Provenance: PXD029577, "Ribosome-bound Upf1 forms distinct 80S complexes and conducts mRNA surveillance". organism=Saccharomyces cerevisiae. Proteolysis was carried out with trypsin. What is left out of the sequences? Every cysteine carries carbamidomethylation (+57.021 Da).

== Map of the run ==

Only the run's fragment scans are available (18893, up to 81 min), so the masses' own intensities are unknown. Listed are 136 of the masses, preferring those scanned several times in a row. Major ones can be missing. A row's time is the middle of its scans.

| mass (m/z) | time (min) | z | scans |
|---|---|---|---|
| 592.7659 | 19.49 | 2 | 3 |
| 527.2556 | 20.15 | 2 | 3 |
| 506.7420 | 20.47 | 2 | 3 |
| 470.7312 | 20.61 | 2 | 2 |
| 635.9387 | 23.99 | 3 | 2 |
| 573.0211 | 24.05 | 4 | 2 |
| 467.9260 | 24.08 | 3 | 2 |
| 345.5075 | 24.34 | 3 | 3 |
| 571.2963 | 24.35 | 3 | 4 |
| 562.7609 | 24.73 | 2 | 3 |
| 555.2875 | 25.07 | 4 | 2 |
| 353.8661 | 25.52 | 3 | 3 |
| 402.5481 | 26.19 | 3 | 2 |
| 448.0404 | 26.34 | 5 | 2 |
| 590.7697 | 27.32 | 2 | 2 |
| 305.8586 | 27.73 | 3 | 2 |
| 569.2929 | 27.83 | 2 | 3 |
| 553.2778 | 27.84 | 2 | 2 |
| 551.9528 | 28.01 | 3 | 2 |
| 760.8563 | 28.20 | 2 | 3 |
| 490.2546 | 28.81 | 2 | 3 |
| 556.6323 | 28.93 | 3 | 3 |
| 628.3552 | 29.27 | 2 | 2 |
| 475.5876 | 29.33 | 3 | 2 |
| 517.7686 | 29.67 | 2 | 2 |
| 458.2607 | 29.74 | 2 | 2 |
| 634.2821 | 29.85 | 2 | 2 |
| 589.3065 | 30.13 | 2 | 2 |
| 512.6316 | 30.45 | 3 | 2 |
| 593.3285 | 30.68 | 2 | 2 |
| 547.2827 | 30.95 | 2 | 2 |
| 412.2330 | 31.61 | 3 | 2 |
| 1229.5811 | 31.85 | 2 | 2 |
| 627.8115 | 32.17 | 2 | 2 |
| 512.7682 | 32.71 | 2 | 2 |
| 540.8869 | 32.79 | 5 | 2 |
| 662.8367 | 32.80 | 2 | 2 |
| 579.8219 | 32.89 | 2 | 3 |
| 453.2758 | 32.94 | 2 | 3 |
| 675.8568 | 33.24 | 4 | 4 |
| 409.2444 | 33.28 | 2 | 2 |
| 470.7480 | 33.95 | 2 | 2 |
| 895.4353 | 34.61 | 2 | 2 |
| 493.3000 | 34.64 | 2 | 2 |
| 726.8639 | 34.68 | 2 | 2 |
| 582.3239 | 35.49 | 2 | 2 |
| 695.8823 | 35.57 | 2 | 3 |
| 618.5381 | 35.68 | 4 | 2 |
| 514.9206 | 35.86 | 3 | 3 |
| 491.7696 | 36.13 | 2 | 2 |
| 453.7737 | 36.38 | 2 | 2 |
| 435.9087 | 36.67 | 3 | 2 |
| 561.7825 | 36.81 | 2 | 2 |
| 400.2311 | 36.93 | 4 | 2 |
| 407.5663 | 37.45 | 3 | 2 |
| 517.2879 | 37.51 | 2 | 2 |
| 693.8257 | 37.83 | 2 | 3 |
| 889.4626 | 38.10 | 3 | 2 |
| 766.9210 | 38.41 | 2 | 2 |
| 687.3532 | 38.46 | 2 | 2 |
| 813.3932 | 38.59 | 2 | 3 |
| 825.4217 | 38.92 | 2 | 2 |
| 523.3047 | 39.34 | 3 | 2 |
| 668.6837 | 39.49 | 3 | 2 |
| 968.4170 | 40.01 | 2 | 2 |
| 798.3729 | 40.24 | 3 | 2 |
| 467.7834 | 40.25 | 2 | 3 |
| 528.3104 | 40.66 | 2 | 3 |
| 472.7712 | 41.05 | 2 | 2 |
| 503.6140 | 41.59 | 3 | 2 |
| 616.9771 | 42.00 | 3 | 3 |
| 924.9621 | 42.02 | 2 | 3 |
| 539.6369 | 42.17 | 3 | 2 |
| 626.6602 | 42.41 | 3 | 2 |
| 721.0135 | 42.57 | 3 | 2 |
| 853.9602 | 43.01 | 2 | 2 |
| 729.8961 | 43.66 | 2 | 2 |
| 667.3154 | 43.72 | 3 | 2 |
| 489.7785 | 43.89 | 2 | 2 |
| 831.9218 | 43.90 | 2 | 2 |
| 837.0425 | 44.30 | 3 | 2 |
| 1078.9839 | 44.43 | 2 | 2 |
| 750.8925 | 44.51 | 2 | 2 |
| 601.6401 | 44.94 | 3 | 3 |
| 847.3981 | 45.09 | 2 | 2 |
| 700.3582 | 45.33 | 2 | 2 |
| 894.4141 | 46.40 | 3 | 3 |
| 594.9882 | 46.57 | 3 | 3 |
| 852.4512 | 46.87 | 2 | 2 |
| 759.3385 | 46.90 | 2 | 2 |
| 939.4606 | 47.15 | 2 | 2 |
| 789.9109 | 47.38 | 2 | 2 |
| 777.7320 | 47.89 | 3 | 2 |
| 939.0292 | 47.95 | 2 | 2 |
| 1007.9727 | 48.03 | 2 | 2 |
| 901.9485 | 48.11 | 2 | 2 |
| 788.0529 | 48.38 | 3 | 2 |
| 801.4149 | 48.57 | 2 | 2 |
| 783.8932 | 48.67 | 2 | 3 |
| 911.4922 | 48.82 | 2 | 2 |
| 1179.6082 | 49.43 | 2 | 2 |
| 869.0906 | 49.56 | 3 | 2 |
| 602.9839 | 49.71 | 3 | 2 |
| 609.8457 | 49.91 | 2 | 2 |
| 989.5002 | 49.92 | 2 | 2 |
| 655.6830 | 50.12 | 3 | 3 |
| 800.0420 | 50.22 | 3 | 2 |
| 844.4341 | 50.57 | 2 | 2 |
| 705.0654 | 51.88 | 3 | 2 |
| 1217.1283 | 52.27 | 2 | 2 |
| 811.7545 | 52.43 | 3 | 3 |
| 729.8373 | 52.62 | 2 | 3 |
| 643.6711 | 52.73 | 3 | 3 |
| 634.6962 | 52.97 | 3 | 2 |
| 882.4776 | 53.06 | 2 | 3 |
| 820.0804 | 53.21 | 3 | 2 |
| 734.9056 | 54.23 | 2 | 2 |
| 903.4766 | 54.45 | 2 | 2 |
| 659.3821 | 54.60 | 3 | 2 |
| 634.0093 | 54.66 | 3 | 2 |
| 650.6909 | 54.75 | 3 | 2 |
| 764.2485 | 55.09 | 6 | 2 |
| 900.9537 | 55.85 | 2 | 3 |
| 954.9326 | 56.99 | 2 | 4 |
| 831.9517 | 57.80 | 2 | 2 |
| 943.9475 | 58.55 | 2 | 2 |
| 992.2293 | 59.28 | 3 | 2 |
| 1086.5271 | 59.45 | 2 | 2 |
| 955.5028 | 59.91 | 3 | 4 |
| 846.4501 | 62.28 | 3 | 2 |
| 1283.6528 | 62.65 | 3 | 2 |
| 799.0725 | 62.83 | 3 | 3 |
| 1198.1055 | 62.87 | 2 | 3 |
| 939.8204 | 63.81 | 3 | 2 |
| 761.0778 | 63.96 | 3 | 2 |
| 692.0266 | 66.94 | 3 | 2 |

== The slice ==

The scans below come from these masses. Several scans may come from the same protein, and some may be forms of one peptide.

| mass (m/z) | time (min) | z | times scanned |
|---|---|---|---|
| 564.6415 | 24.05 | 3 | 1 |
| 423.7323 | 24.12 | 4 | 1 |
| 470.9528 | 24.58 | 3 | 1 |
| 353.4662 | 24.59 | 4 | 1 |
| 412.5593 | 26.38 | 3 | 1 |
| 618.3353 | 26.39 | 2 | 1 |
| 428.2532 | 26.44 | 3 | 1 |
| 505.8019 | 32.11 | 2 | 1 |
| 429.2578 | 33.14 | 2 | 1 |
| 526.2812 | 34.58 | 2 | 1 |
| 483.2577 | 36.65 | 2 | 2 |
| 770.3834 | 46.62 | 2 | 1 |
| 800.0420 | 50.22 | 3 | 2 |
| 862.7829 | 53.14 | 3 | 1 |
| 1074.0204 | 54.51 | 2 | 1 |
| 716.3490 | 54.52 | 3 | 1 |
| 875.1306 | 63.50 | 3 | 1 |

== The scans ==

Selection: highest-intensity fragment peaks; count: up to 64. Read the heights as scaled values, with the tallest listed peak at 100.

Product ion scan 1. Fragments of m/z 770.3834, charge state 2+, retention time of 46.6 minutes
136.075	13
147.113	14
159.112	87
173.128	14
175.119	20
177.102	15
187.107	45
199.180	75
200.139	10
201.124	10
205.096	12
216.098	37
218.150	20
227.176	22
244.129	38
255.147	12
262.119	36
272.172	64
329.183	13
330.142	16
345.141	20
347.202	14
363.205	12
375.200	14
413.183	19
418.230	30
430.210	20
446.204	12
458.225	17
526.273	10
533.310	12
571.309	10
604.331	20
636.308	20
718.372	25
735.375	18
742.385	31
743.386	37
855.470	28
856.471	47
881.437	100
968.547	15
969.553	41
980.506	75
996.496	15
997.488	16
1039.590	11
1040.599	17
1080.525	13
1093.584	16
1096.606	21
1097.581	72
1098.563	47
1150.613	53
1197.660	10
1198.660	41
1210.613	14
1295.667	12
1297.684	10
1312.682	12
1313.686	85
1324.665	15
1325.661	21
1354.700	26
Annotation: y(1) +R 175.119 | y(5) 636.308 | y(6) +V 735.375 | y(8) +NF 996.496 | y(10) +IT 1210.613 | y(11) +N 1324.665 | b(2) +SQ 216.098 | b(3) +N 330.142 | y(9)-NH3 1080.525 | y(11)+i 1325.661
Ranked matches:
  SQNITNFVSSWTR | probable

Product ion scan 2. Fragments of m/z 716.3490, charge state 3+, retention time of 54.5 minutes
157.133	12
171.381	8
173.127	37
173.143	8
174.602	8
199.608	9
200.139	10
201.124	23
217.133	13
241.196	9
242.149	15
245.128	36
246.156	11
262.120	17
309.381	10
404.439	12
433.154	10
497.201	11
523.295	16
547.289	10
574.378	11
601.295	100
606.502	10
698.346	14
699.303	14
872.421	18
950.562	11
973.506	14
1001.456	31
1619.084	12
Annotation: y(4) 523.295 | y(7) +DSF 872.421 | y(8) +E 1001.456 | y(10)(2+) +SI 601.295 | b(2) +FN 262.120
Ranked matches:
  FNPNSTTLASIEDSFTQFK | probable

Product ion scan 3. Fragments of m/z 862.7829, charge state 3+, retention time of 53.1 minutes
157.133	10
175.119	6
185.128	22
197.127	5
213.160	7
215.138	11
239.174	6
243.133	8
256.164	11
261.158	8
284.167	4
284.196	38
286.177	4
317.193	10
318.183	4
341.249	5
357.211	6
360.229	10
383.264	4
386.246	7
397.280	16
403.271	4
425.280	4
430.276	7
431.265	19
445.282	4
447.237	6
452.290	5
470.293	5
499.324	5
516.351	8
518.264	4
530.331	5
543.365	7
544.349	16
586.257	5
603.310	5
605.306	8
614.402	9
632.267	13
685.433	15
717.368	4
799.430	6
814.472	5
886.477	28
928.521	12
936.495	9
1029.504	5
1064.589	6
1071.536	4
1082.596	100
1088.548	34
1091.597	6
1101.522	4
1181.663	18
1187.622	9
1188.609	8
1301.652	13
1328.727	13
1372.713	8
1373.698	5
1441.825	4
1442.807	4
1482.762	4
Annotation: y(1) +R 175.119 | y(3) +AA 317.193 | y(4) +I 430.276 | y(5) +L 543.365 | y(6) +A 614.402 | y(7) +A 685.433 | y(8) +E 814.472 | y(9) +N 928.521 | y(10) +C 1088.548 | y(11) +V 1187.622 | y(12) +N 1301.652 | y(13) +A 1372.713 | b(2) +LA 185.128 | b(3) +A 256.164 | b(5) +LT 470.293 | y(10)-NH3 1071.536 | b(5)-H2O 452.290 | a(2) 157.133 | internal ALT 286.177 | internal AALT 357.211
Ranked matches:
  LAALTPGFSGADIANVCNEAALIAAR | secure

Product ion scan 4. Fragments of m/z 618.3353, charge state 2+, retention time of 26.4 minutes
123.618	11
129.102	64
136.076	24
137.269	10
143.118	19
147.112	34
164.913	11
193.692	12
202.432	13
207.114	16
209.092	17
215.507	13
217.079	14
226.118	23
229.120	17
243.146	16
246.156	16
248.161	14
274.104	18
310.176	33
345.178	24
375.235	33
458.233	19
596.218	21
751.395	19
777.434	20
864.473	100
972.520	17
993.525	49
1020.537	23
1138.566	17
Annotation: y(1) +K 147.112 | y(2) +Y 310.176 | y(6) 751.395 | y(7) +L 864.473 | y(8) +E 993.525 | b(2) +NK 243.146 | y(1)-H2O 129.102 | b(2)-NH3 226.118 | internal DL 229.120 | imm Y 136.076
Ranked matches:
  NKELNDLVYK | secure

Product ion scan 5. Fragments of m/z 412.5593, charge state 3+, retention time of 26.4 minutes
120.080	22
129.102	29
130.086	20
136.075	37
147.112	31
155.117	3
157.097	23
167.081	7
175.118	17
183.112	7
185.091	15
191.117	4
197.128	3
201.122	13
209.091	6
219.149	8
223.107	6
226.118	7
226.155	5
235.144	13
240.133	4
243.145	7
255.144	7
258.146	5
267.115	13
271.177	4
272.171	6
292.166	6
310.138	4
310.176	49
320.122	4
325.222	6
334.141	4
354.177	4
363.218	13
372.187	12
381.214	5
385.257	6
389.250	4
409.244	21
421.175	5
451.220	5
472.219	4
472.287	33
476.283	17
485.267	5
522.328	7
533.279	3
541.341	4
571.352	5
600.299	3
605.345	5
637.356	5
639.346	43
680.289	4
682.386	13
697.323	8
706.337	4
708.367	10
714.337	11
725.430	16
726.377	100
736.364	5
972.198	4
Same neutral mass as scan 4, at another charge and at about the same time. The peaks in common include that scan's b(2), y(1) and y(2).
Annotation: y(1) +K 147.112 | y(2) +Y 310.176 | y(3) +V 409.244 | y(4) +L 522.328 | y(5) +D 637.356 | b(2) +NK 243.145 | b(3) +E 372.187 | b(4) +L 485.267 | b(6) +ND 714.337 | y(1)-H2O 129.102 | y(1)-NH3 130.086 | y(2)-H2O 292.166 | b(2)-NH3 226.118 | b(3)-H2O 354.177 | imm Y 136.075
Ranked matches:
  NKELNDLVYK | secure

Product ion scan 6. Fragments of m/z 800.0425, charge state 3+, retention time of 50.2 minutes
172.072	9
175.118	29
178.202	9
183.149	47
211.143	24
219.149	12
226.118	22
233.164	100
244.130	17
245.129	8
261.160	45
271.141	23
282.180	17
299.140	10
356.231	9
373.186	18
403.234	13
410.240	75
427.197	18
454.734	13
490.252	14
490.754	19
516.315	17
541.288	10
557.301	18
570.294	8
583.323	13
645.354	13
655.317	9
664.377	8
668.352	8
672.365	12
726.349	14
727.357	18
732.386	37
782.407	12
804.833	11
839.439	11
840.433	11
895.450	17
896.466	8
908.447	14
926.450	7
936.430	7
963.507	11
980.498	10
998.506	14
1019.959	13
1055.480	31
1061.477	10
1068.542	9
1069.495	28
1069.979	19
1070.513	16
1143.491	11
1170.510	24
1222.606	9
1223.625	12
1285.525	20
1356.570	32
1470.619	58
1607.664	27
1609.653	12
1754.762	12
Annotation: y(1) +R 175.118 | y(3) +LD 403.234 | y(4) +L 516.315 | y(5) +E 645.354 | y(6) +S 732.386 | y(7) +Y 895.450 | y(8) +C 1055.480 | y(9) +D 1170.510 | y(10) +D 1285.525 | y(11) +A 1356.570 | y(12) +N 1470.619 | y(13) +H 1607.664 | y(14) +F 1754.762 | y(17)(2+) +GNI 1019.959 | y(18)(2+) +V 1069.495 | b(2) +IF 261.160 | b(10)(2+) 557.301 | a(2) 233.164 | internal GN 172.072 | internal VGN 271.141
Ranked matches:
  IFVGNIFHNADDCYSELLDR | secure

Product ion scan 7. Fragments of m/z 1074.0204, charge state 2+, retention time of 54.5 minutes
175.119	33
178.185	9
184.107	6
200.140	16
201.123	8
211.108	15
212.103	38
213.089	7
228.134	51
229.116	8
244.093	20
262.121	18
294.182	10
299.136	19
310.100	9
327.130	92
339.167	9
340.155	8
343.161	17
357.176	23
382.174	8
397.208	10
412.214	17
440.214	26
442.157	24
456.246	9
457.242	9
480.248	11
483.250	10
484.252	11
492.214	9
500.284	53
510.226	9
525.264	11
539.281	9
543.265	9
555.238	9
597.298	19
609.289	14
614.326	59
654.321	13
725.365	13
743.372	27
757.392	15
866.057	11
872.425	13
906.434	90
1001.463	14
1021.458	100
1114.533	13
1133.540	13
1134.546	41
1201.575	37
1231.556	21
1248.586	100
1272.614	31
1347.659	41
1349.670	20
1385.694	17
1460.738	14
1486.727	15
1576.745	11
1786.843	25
Same neutral mass as scan 2, in a different charge state and at about the same time. Shared peaks include that scan's b(2), y(7) and y(8).
Annotation: y(2) +FK 294.182 | y(6) 757.392 | y(7) +D 872.425 | y(8) +E 1001.463 | y(9) +I 1114.533 | y(10) +S 1201.575 | y(11) +A 1272.614 | y(12) +L 1385.694 | y(13) +T 1486.727 | b(2) +FN 262.121
Ranked matches:
  FNPNSTTLASIEDSFTQFK | probable
Probably co-isolated: VQLDSVTFNELADPNDLVNIDYENPVER [z=3] - y(1) 175.119 | b(2) 228.134 | b(4) 456.246 | y(4) 500.284 | y(5) 614.326 | y(6) 743.372 | y(7) 906.434 | y(8) 1021.458 | y(9) 1134.546 | y(10) 1248.586 | y(11) 1347.659 | y(12) 1460.738

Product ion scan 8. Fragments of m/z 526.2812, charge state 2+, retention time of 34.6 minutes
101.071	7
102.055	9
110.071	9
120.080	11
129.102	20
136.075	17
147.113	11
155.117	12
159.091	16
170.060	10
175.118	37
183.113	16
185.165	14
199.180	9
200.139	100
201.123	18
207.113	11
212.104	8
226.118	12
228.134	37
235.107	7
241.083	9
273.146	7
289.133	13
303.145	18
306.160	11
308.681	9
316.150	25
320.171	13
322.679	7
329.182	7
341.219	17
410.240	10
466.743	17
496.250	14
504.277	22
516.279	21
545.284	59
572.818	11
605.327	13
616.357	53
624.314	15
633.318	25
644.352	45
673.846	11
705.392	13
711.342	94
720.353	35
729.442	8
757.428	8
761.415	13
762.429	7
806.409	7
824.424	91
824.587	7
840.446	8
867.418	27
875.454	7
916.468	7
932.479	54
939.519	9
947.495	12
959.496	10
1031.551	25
Annotation: y(1) +R 175.118 | y(4) +SFS 496.250 | y(5) +Q 624.314 | y(6) +S 711.342 | y(7) +L 824.424 | b(2) +NL 228.134 | b(3) +L 341.219 | y(7)-H2O 806.409 | b(4)-H2O 410.240 | a(2) 200.139 | internal LSQ 329.182 | imm Q 101.071 | imm F 120.080
Ranked matches:
  NLLSQSFSR | secure

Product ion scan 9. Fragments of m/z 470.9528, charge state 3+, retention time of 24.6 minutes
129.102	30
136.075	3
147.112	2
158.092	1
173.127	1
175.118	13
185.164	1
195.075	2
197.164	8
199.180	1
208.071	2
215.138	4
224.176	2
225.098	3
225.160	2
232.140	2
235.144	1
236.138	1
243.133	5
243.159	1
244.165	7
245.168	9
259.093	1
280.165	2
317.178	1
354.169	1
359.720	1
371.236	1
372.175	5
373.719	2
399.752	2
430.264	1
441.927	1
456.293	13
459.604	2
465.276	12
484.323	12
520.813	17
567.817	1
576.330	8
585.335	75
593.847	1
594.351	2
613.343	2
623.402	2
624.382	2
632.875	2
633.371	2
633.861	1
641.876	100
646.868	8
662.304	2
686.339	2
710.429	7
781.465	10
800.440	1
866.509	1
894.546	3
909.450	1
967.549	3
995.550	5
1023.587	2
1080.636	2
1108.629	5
Annotation: y(1) +R 175.118 | y(4) +PVI 484.323 | y(7)(2+) +ASR 399.752 | y(8)(2+) +L 456.293 | y(9)(2+) +E 520.813 | y(10)(2+) +E 585.335 | y(11)(2+) +L 641.876 | y(1)-NH3 158.092 | y(5)-NH3 623.402 | y(6)-NH3 710.429 | y(7)-NH3 781.465 | y(8)-NH3 894.546 | y(9)-NH3 1023.587 | y(10)-H2O(2+) 576.330 | y(11)-H2O(2+) 632.875 | b(2)-H2O 224.176 | b(2)-NH3 225.160 | parent-NH3(3+) 465.276 | internal LE-CO 215.138 | internal LE 243.133 | internal EE 259.093 | internal LEE 372.175
Ranked matches:
  KLEELASRPVIR | secure

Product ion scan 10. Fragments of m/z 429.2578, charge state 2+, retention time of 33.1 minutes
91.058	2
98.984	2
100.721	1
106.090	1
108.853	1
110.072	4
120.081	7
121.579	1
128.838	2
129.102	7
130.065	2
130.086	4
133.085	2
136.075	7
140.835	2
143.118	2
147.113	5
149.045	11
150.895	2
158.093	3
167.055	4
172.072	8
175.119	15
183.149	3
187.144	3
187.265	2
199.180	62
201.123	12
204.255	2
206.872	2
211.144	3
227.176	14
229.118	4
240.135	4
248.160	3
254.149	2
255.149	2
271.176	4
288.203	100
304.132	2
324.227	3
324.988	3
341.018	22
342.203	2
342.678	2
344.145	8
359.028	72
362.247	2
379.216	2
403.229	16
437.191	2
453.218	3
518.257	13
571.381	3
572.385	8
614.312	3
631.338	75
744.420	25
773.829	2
Annotation: y(1) +R 175.119 | y(2) +I 288.203 | y(3) +D 403.229 | y(4) +D 518.257 | y(5) +I 631.338 | y(6) +I 744.420 | b(2) +II 227.176 | y(1)-NH3 158.093 | y(2)-NH3 271.176 | y(5)-NH3 614.312 | a(2) 199.180 | internal ID-CO 201.123 | internal ID 229.118 | internal IID 342.203 | internal IDD 344.145
Ranked matches:
  IIIDDIR | uncertain
  LLIDDLR | uncertain
I/L variants: identical fragment masses.

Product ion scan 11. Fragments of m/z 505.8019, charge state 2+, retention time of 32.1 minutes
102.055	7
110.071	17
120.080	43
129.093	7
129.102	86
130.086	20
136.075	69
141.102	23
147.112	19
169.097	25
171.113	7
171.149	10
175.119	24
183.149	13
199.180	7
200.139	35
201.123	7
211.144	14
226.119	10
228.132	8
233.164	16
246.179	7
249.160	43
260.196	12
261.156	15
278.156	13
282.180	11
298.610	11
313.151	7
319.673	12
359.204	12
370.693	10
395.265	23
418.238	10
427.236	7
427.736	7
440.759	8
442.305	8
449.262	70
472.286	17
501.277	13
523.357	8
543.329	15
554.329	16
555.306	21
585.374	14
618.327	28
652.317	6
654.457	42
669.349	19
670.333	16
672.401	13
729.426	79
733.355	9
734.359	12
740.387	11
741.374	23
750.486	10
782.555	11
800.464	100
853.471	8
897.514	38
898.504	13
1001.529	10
Annotation: y(1) +R 175.119 | y(3) +SP 359.204 | y(4) +L 472.286 | y(5) +L 585.374 | y(6) +S 672.401 | y(7) +G 729.426 | y(8) +A 800.464 | y(9) +P 897.514 | y(9)(2+) 449.262 | b(2) +IP 211.144 | b(3) +A 282.180 | a(2) 183.149 | internal PAG 226.119 | internal PAGS 313.151
Ranked matches:
  IPAGSLLSPR | secure

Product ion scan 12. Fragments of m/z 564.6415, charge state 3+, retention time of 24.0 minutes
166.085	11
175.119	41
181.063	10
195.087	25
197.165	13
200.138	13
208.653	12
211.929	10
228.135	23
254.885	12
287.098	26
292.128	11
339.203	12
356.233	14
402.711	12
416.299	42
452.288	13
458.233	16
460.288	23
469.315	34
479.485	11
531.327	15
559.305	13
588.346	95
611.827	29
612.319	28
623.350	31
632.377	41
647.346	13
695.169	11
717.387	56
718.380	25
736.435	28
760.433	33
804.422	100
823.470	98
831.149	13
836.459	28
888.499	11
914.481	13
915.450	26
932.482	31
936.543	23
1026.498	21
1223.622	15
Annotation: y(1) +R 175.119 | y(3) +LK 416.299 | y(3)(2+) 208.653 | y(4) +D 531.327 | y(5) +G 588.346 | y(6) +E 717.387 | y(7) +S 804.422 | y(7)(2+) 402.711 | y(8) +Q 932.482 | y(10) +YQ 1223.622 | b(3) +KLN 356.233 | b(4) +I 469.315 | b(5) +Y 632.377 | b(6) +Q 760.433 | b(7) +Q 888.499 | y(3)-NH3(2+) 200.138 | y(8)-H2O 914.481 | y(8)-NH3 915.450 | y(8)-NH3(2+) 458.233 | b(3)-NH3 339.203 | b(4)-NH3 452.288 | internal LN 228.135 | internal YQ 292.128
Ranked matches:
  KLNIYQQSEGDLKR | secure

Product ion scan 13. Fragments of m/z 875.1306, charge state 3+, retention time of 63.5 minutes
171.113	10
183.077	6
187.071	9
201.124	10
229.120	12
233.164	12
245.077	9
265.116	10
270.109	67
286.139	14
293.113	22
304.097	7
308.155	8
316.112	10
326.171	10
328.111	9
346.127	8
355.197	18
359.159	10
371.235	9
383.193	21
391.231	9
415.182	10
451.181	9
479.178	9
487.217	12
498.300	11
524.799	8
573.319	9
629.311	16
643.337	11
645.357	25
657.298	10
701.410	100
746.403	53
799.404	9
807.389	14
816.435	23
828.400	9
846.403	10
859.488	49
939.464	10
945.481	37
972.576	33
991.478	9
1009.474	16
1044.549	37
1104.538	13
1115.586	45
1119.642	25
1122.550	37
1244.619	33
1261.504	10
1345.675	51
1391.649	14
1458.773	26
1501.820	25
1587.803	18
Annotation: y(5) 645.357 | y(6) +T 746.403 | y(7) +L 859.488 | y(8) +L 972.576 | y(9) +F 1119.642 | y(13) 1501.820 | b(9) 846.403 | b(10) +Y 1009.474 | b(11) +L 1122.550 | b(14) +PGD 1391.649 | y(3)-NH3 371.235 | y(4)-H2O 498.300 | b(7)-H2O 629.311 | b(9)-H2O 828.400 | b(10)-H2O 991.478 | b(11)-H2O 1104.538 | internal PGD 270.109 | internal GDI 286.139 | internal LPGD 383.193 | internal TEQQ 487.217
Ranked matches:
  GQGALGYAQYLPGDIFLLTEQQLK | probable

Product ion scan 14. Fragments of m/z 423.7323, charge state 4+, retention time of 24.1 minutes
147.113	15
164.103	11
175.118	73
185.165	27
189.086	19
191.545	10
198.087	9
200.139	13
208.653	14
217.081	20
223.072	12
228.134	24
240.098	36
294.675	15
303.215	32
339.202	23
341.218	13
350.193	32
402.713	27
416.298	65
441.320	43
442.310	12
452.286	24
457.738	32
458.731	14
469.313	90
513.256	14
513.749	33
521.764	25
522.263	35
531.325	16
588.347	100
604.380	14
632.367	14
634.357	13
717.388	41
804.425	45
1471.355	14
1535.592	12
The same neutral mass as scan 12, in a different charge state and at about the same time. Recurring here: that scan's y(1), y(3), y(3)(2+), y(4), y(5), y(6), y(7) and y(7)(2+).
Annotation: y(1) +R 175.118 | y(2) +K 303.215 | y(3) +L 416.298 | y(3)(2+) 208.653 | y(4) +D 531.325 | y(5) +G 588.347 | y(5)(2+) 294.675 | y(6) +E 717.388 | y(7) +S 804.425 | y(7)(2+) 402.713 | b(4) 469.313 | y(3)-NH3(2+) 200.139 | y(6)-H2O(2+) 350.193 | y(8)-H2O(2+) 457.738 | y(9)-H2O(2+) 521.764 | y(9)-NH3(2+) 522.263 | b(3)-NH3 339.202 | b(4)-NH3 452.286 | a(4) 441.320 | internal SE-CO 189.086 | internal SE 217.081 | internal LN 228.134 | internal LNI 341.218
Ranked matches:
  KLNIYQQSEGDLKR | secure

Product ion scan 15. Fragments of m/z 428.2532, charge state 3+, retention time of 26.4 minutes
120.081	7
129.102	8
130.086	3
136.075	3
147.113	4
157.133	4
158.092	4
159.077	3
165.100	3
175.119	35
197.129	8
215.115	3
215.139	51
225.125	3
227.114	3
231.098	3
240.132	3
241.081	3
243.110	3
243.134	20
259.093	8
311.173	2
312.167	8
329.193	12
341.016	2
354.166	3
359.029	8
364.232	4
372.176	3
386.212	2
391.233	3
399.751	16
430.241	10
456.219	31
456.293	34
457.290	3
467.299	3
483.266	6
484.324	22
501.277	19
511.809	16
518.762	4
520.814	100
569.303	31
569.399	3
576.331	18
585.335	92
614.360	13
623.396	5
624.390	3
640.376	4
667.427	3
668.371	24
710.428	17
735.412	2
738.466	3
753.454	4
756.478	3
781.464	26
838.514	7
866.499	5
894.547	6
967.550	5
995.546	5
Compared with scan 9, this peptide measures about 128.10 Da lighter. Recurring here: scan 9's y(1), y(4), y(7)(2+), y(8)(2+), y(9)(2+) and y(10)(2+).
Annotation: y(1) +R 175.119 | y(4) +PVI 484.324 | y(6)(2+) +SR 364.232 | y(7)(2+) +A 399.751 | y(8)(2+) +L 456.293 | y(9)(2+) +E 520.814 | y(10)(2+) +E 585.335 | b(2) +LE 243.134 | b(3) +E 372.176 | b(9) 995.546 | y(1)-NH3 158.092 | y(4)-NH3 467.299 | y(5)-NH3 623.396 | y(6)-NH3 710.428 | y(7)-NH3 781.464 | y(8)-NH3 894.547 | y(9)-H2O(2+) 511.809 | y(10)-H2O(2+) 576.331 | b(2)-H2O 225.125 | b(3)-H2O 354.166 | a(2) 215.139 | internal AS 159.077 | internal PV 197.129 | internal EE-CO 231.098 | internal EE-H2O 241.081 | internal EE 259.093
Ranked matches:
  LEELASRPVIR | secure

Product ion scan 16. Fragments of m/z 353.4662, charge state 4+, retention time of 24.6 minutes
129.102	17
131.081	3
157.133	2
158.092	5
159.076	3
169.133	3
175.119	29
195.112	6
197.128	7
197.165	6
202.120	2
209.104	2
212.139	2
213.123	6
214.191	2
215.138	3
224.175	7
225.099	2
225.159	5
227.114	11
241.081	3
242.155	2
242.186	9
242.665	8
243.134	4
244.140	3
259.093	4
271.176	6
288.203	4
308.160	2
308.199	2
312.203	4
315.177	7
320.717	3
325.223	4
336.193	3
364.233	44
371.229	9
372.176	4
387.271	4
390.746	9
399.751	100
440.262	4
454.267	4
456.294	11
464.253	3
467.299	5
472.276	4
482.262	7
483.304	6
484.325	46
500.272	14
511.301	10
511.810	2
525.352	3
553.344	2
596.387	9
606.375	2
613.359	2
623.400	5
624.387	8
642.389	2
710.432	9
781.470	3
The same neutral mass as scan 9, in a different charge state and at about the same time. The peaks in common include scan 9's y(1), y(4), y(7)(2+) and y(8)(2+).
Annotation: y(1) +R 175.119 | y(2) +I 288.203 | y(3) +V 387.271 | y(4) +P 484.325 | y(4)(2+) 242.665 | y(5)(2+) +R 320.717 | y(6)(2+) +S 364.233 | y(7)(2+) +A 399.751 | y(8)(2+) +L 456.294 | b(2) +KL 242.186 | b(3) +E 371.229 | b(4) +E 500.272 | b(5) +L 613.359 | y(1)-NH3 158.092 | y(2)-NH3 271.176 | y(4)-NH3 467.299 | y(5)-NH3 623.400 | y(5)-NH3(2+) 312.203 | y(6)-NH3 710.432 | y(7)-NH3 781.470 | y(7)-H2O(2+) 390.746 | y(9)-H2O(2+) 511.810 | b(2)-H2O 224.175 | b(2)-NH3 225.159 | b(4)-H2O 482.262 | a(2) 214.191 | a(4) 472.276 | internal AS-CO 131.081 | internal AS 159.076 | internal PV-CO 169.133 | internal PV 197.128 | internal LE-CO 215.138 | internal EE-H2O 241.081 | internal LE 243.134 | internal SR 244.140 | internal EE 259.093 | internal ASR 315.177 | internal LEE 372.176 | internal SRPV 440.262
Ranked matches:
  KLEELASRPVIR | secure

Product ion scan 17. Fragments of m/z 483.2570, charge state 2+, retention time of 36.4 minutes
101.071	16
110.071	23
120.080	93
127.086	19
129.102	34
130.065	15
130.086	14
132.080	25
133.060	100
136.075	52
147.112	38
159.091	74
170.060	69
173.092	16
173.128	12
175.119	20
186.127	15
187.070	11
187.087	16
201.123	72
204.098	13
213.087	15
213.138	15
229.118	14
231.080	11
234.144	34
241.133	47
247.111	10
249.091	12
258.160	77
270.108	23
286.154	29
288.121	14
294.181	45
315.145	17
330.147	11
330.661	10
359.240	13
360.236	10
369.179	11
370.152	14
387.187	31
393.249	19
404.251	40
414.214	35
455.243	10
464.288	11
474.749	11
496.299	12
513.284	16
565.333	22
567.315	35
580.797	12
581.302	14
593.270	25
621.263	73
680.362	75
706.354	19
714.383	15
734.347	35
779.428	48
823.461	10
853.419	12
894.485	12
Annotation: y(1) +K 147.112 | y(2) +F 294.181 | y(3) +V 393.249 | y(4) +A 464.288 | y(5) +T 565.333 | y(6) +D 680.362 | y(7) +V 779.428 | b(2) +WV 286.154 | y(1)-H2O 129.102 | y(1)-NH3 130.086 | a(2) 258.160 | parent-NH3(2+) 474.749 | internal DTA-H2O 270.108 | internal DTA 288.121 | internal VDTA 387.187 | imm F 120.080 | imm W 159.091
Ranked matches:
  WVDTAVFK | secure
Probably co-isolated: YRDGELFYGLSK [z=3] - y(2) 234.144 | y(4) 404.251 | y(5) 567.315 | b(5) 621.263 | y(6) 714.383 | b(6) 734.347

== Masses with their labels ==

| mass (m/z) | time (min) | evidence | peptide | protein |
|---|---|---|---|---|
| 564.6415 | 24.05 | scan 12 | KLNIYQQSEGDLKR | NOP16 |
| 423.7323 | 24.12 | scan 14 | KLNIYQQSEGDLKR | NOP16 |
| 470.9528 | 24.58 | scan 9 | KLEELASRPVIR | NOP16 |
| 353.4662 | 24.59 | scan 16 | KLEELASRPVIR | NOP16 |
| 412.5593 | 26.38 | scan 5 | NKELNDLVYK | NOP8 |
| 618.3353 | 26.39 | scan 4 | NKELNDLVYK | NOP8 |
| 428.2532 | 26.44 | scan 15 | LEELASRPVIR | NOP16 |
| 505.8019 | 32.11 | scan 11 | IPAGSLLSPR | OXP1 |
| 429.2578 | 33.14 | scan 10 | IIIDDIR (I or L uncertain) | OXP1 (or a close relative) |
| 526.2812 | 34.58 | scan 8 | NLLSQSFSR | OXP1 |
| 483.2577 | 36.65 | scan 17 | WVDTAVFK | OXP1 |
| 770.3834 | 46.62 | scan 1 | SQNITNFVSSWTR | TMA108 |
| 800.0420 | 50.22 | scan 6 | IFVGNIFHNADDCYSELLDR | NOP8 |
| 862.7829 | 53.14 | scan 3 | LAALTPGFSGADIANVCNEAALIAAR | YTA12 |
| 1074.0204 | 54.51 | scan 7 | FNPNSTTLASIEDSFTQFK | TMA108 |
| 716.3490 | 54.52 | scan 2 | FNPNSTTLASIEDSFTQFK | TMA108 |
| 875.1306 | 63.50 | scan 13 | GQGALGYAQYLPGDIFLLTEQQLK | YTA12 |

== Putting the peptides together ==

- Scans 1, 2 and 7: 2 peptides of Protein TMA108 (TMA108, P40462). These scans cover residues 42-60 and 476-488 of its 946 residues.
- Scans 3 and 13: 2 peptides of Mitochondrial inner membrane m-AAA protease component YTA12 (YTA12, P40341). These scans cover residues 548-573 and 639-662 of its 825 residues.
- Scans 4, 5 and 6: 2 peptides of 60S ribosome subunit biogenesis protein NOP8 (NOP8, Q08287). These scans cover residues 9-28 and 175-184 of its 484 residues.
- Scans 8, 10, 11 and 17: 4 peptides of 5-oxoprolinase (OXP1, P28273). These scans cover residues 567-575, 628-634, 680-687 and 1070-1079 of its 1286 residues. 1 of the peptides could also come from a close relative.
- Scans 9, 12, 14, 15 and 16: 3 peptides of Nucleolar protein 16 (NOP16, P40007). These scans cover residues 161-172 and 204-217 of its 231 residues.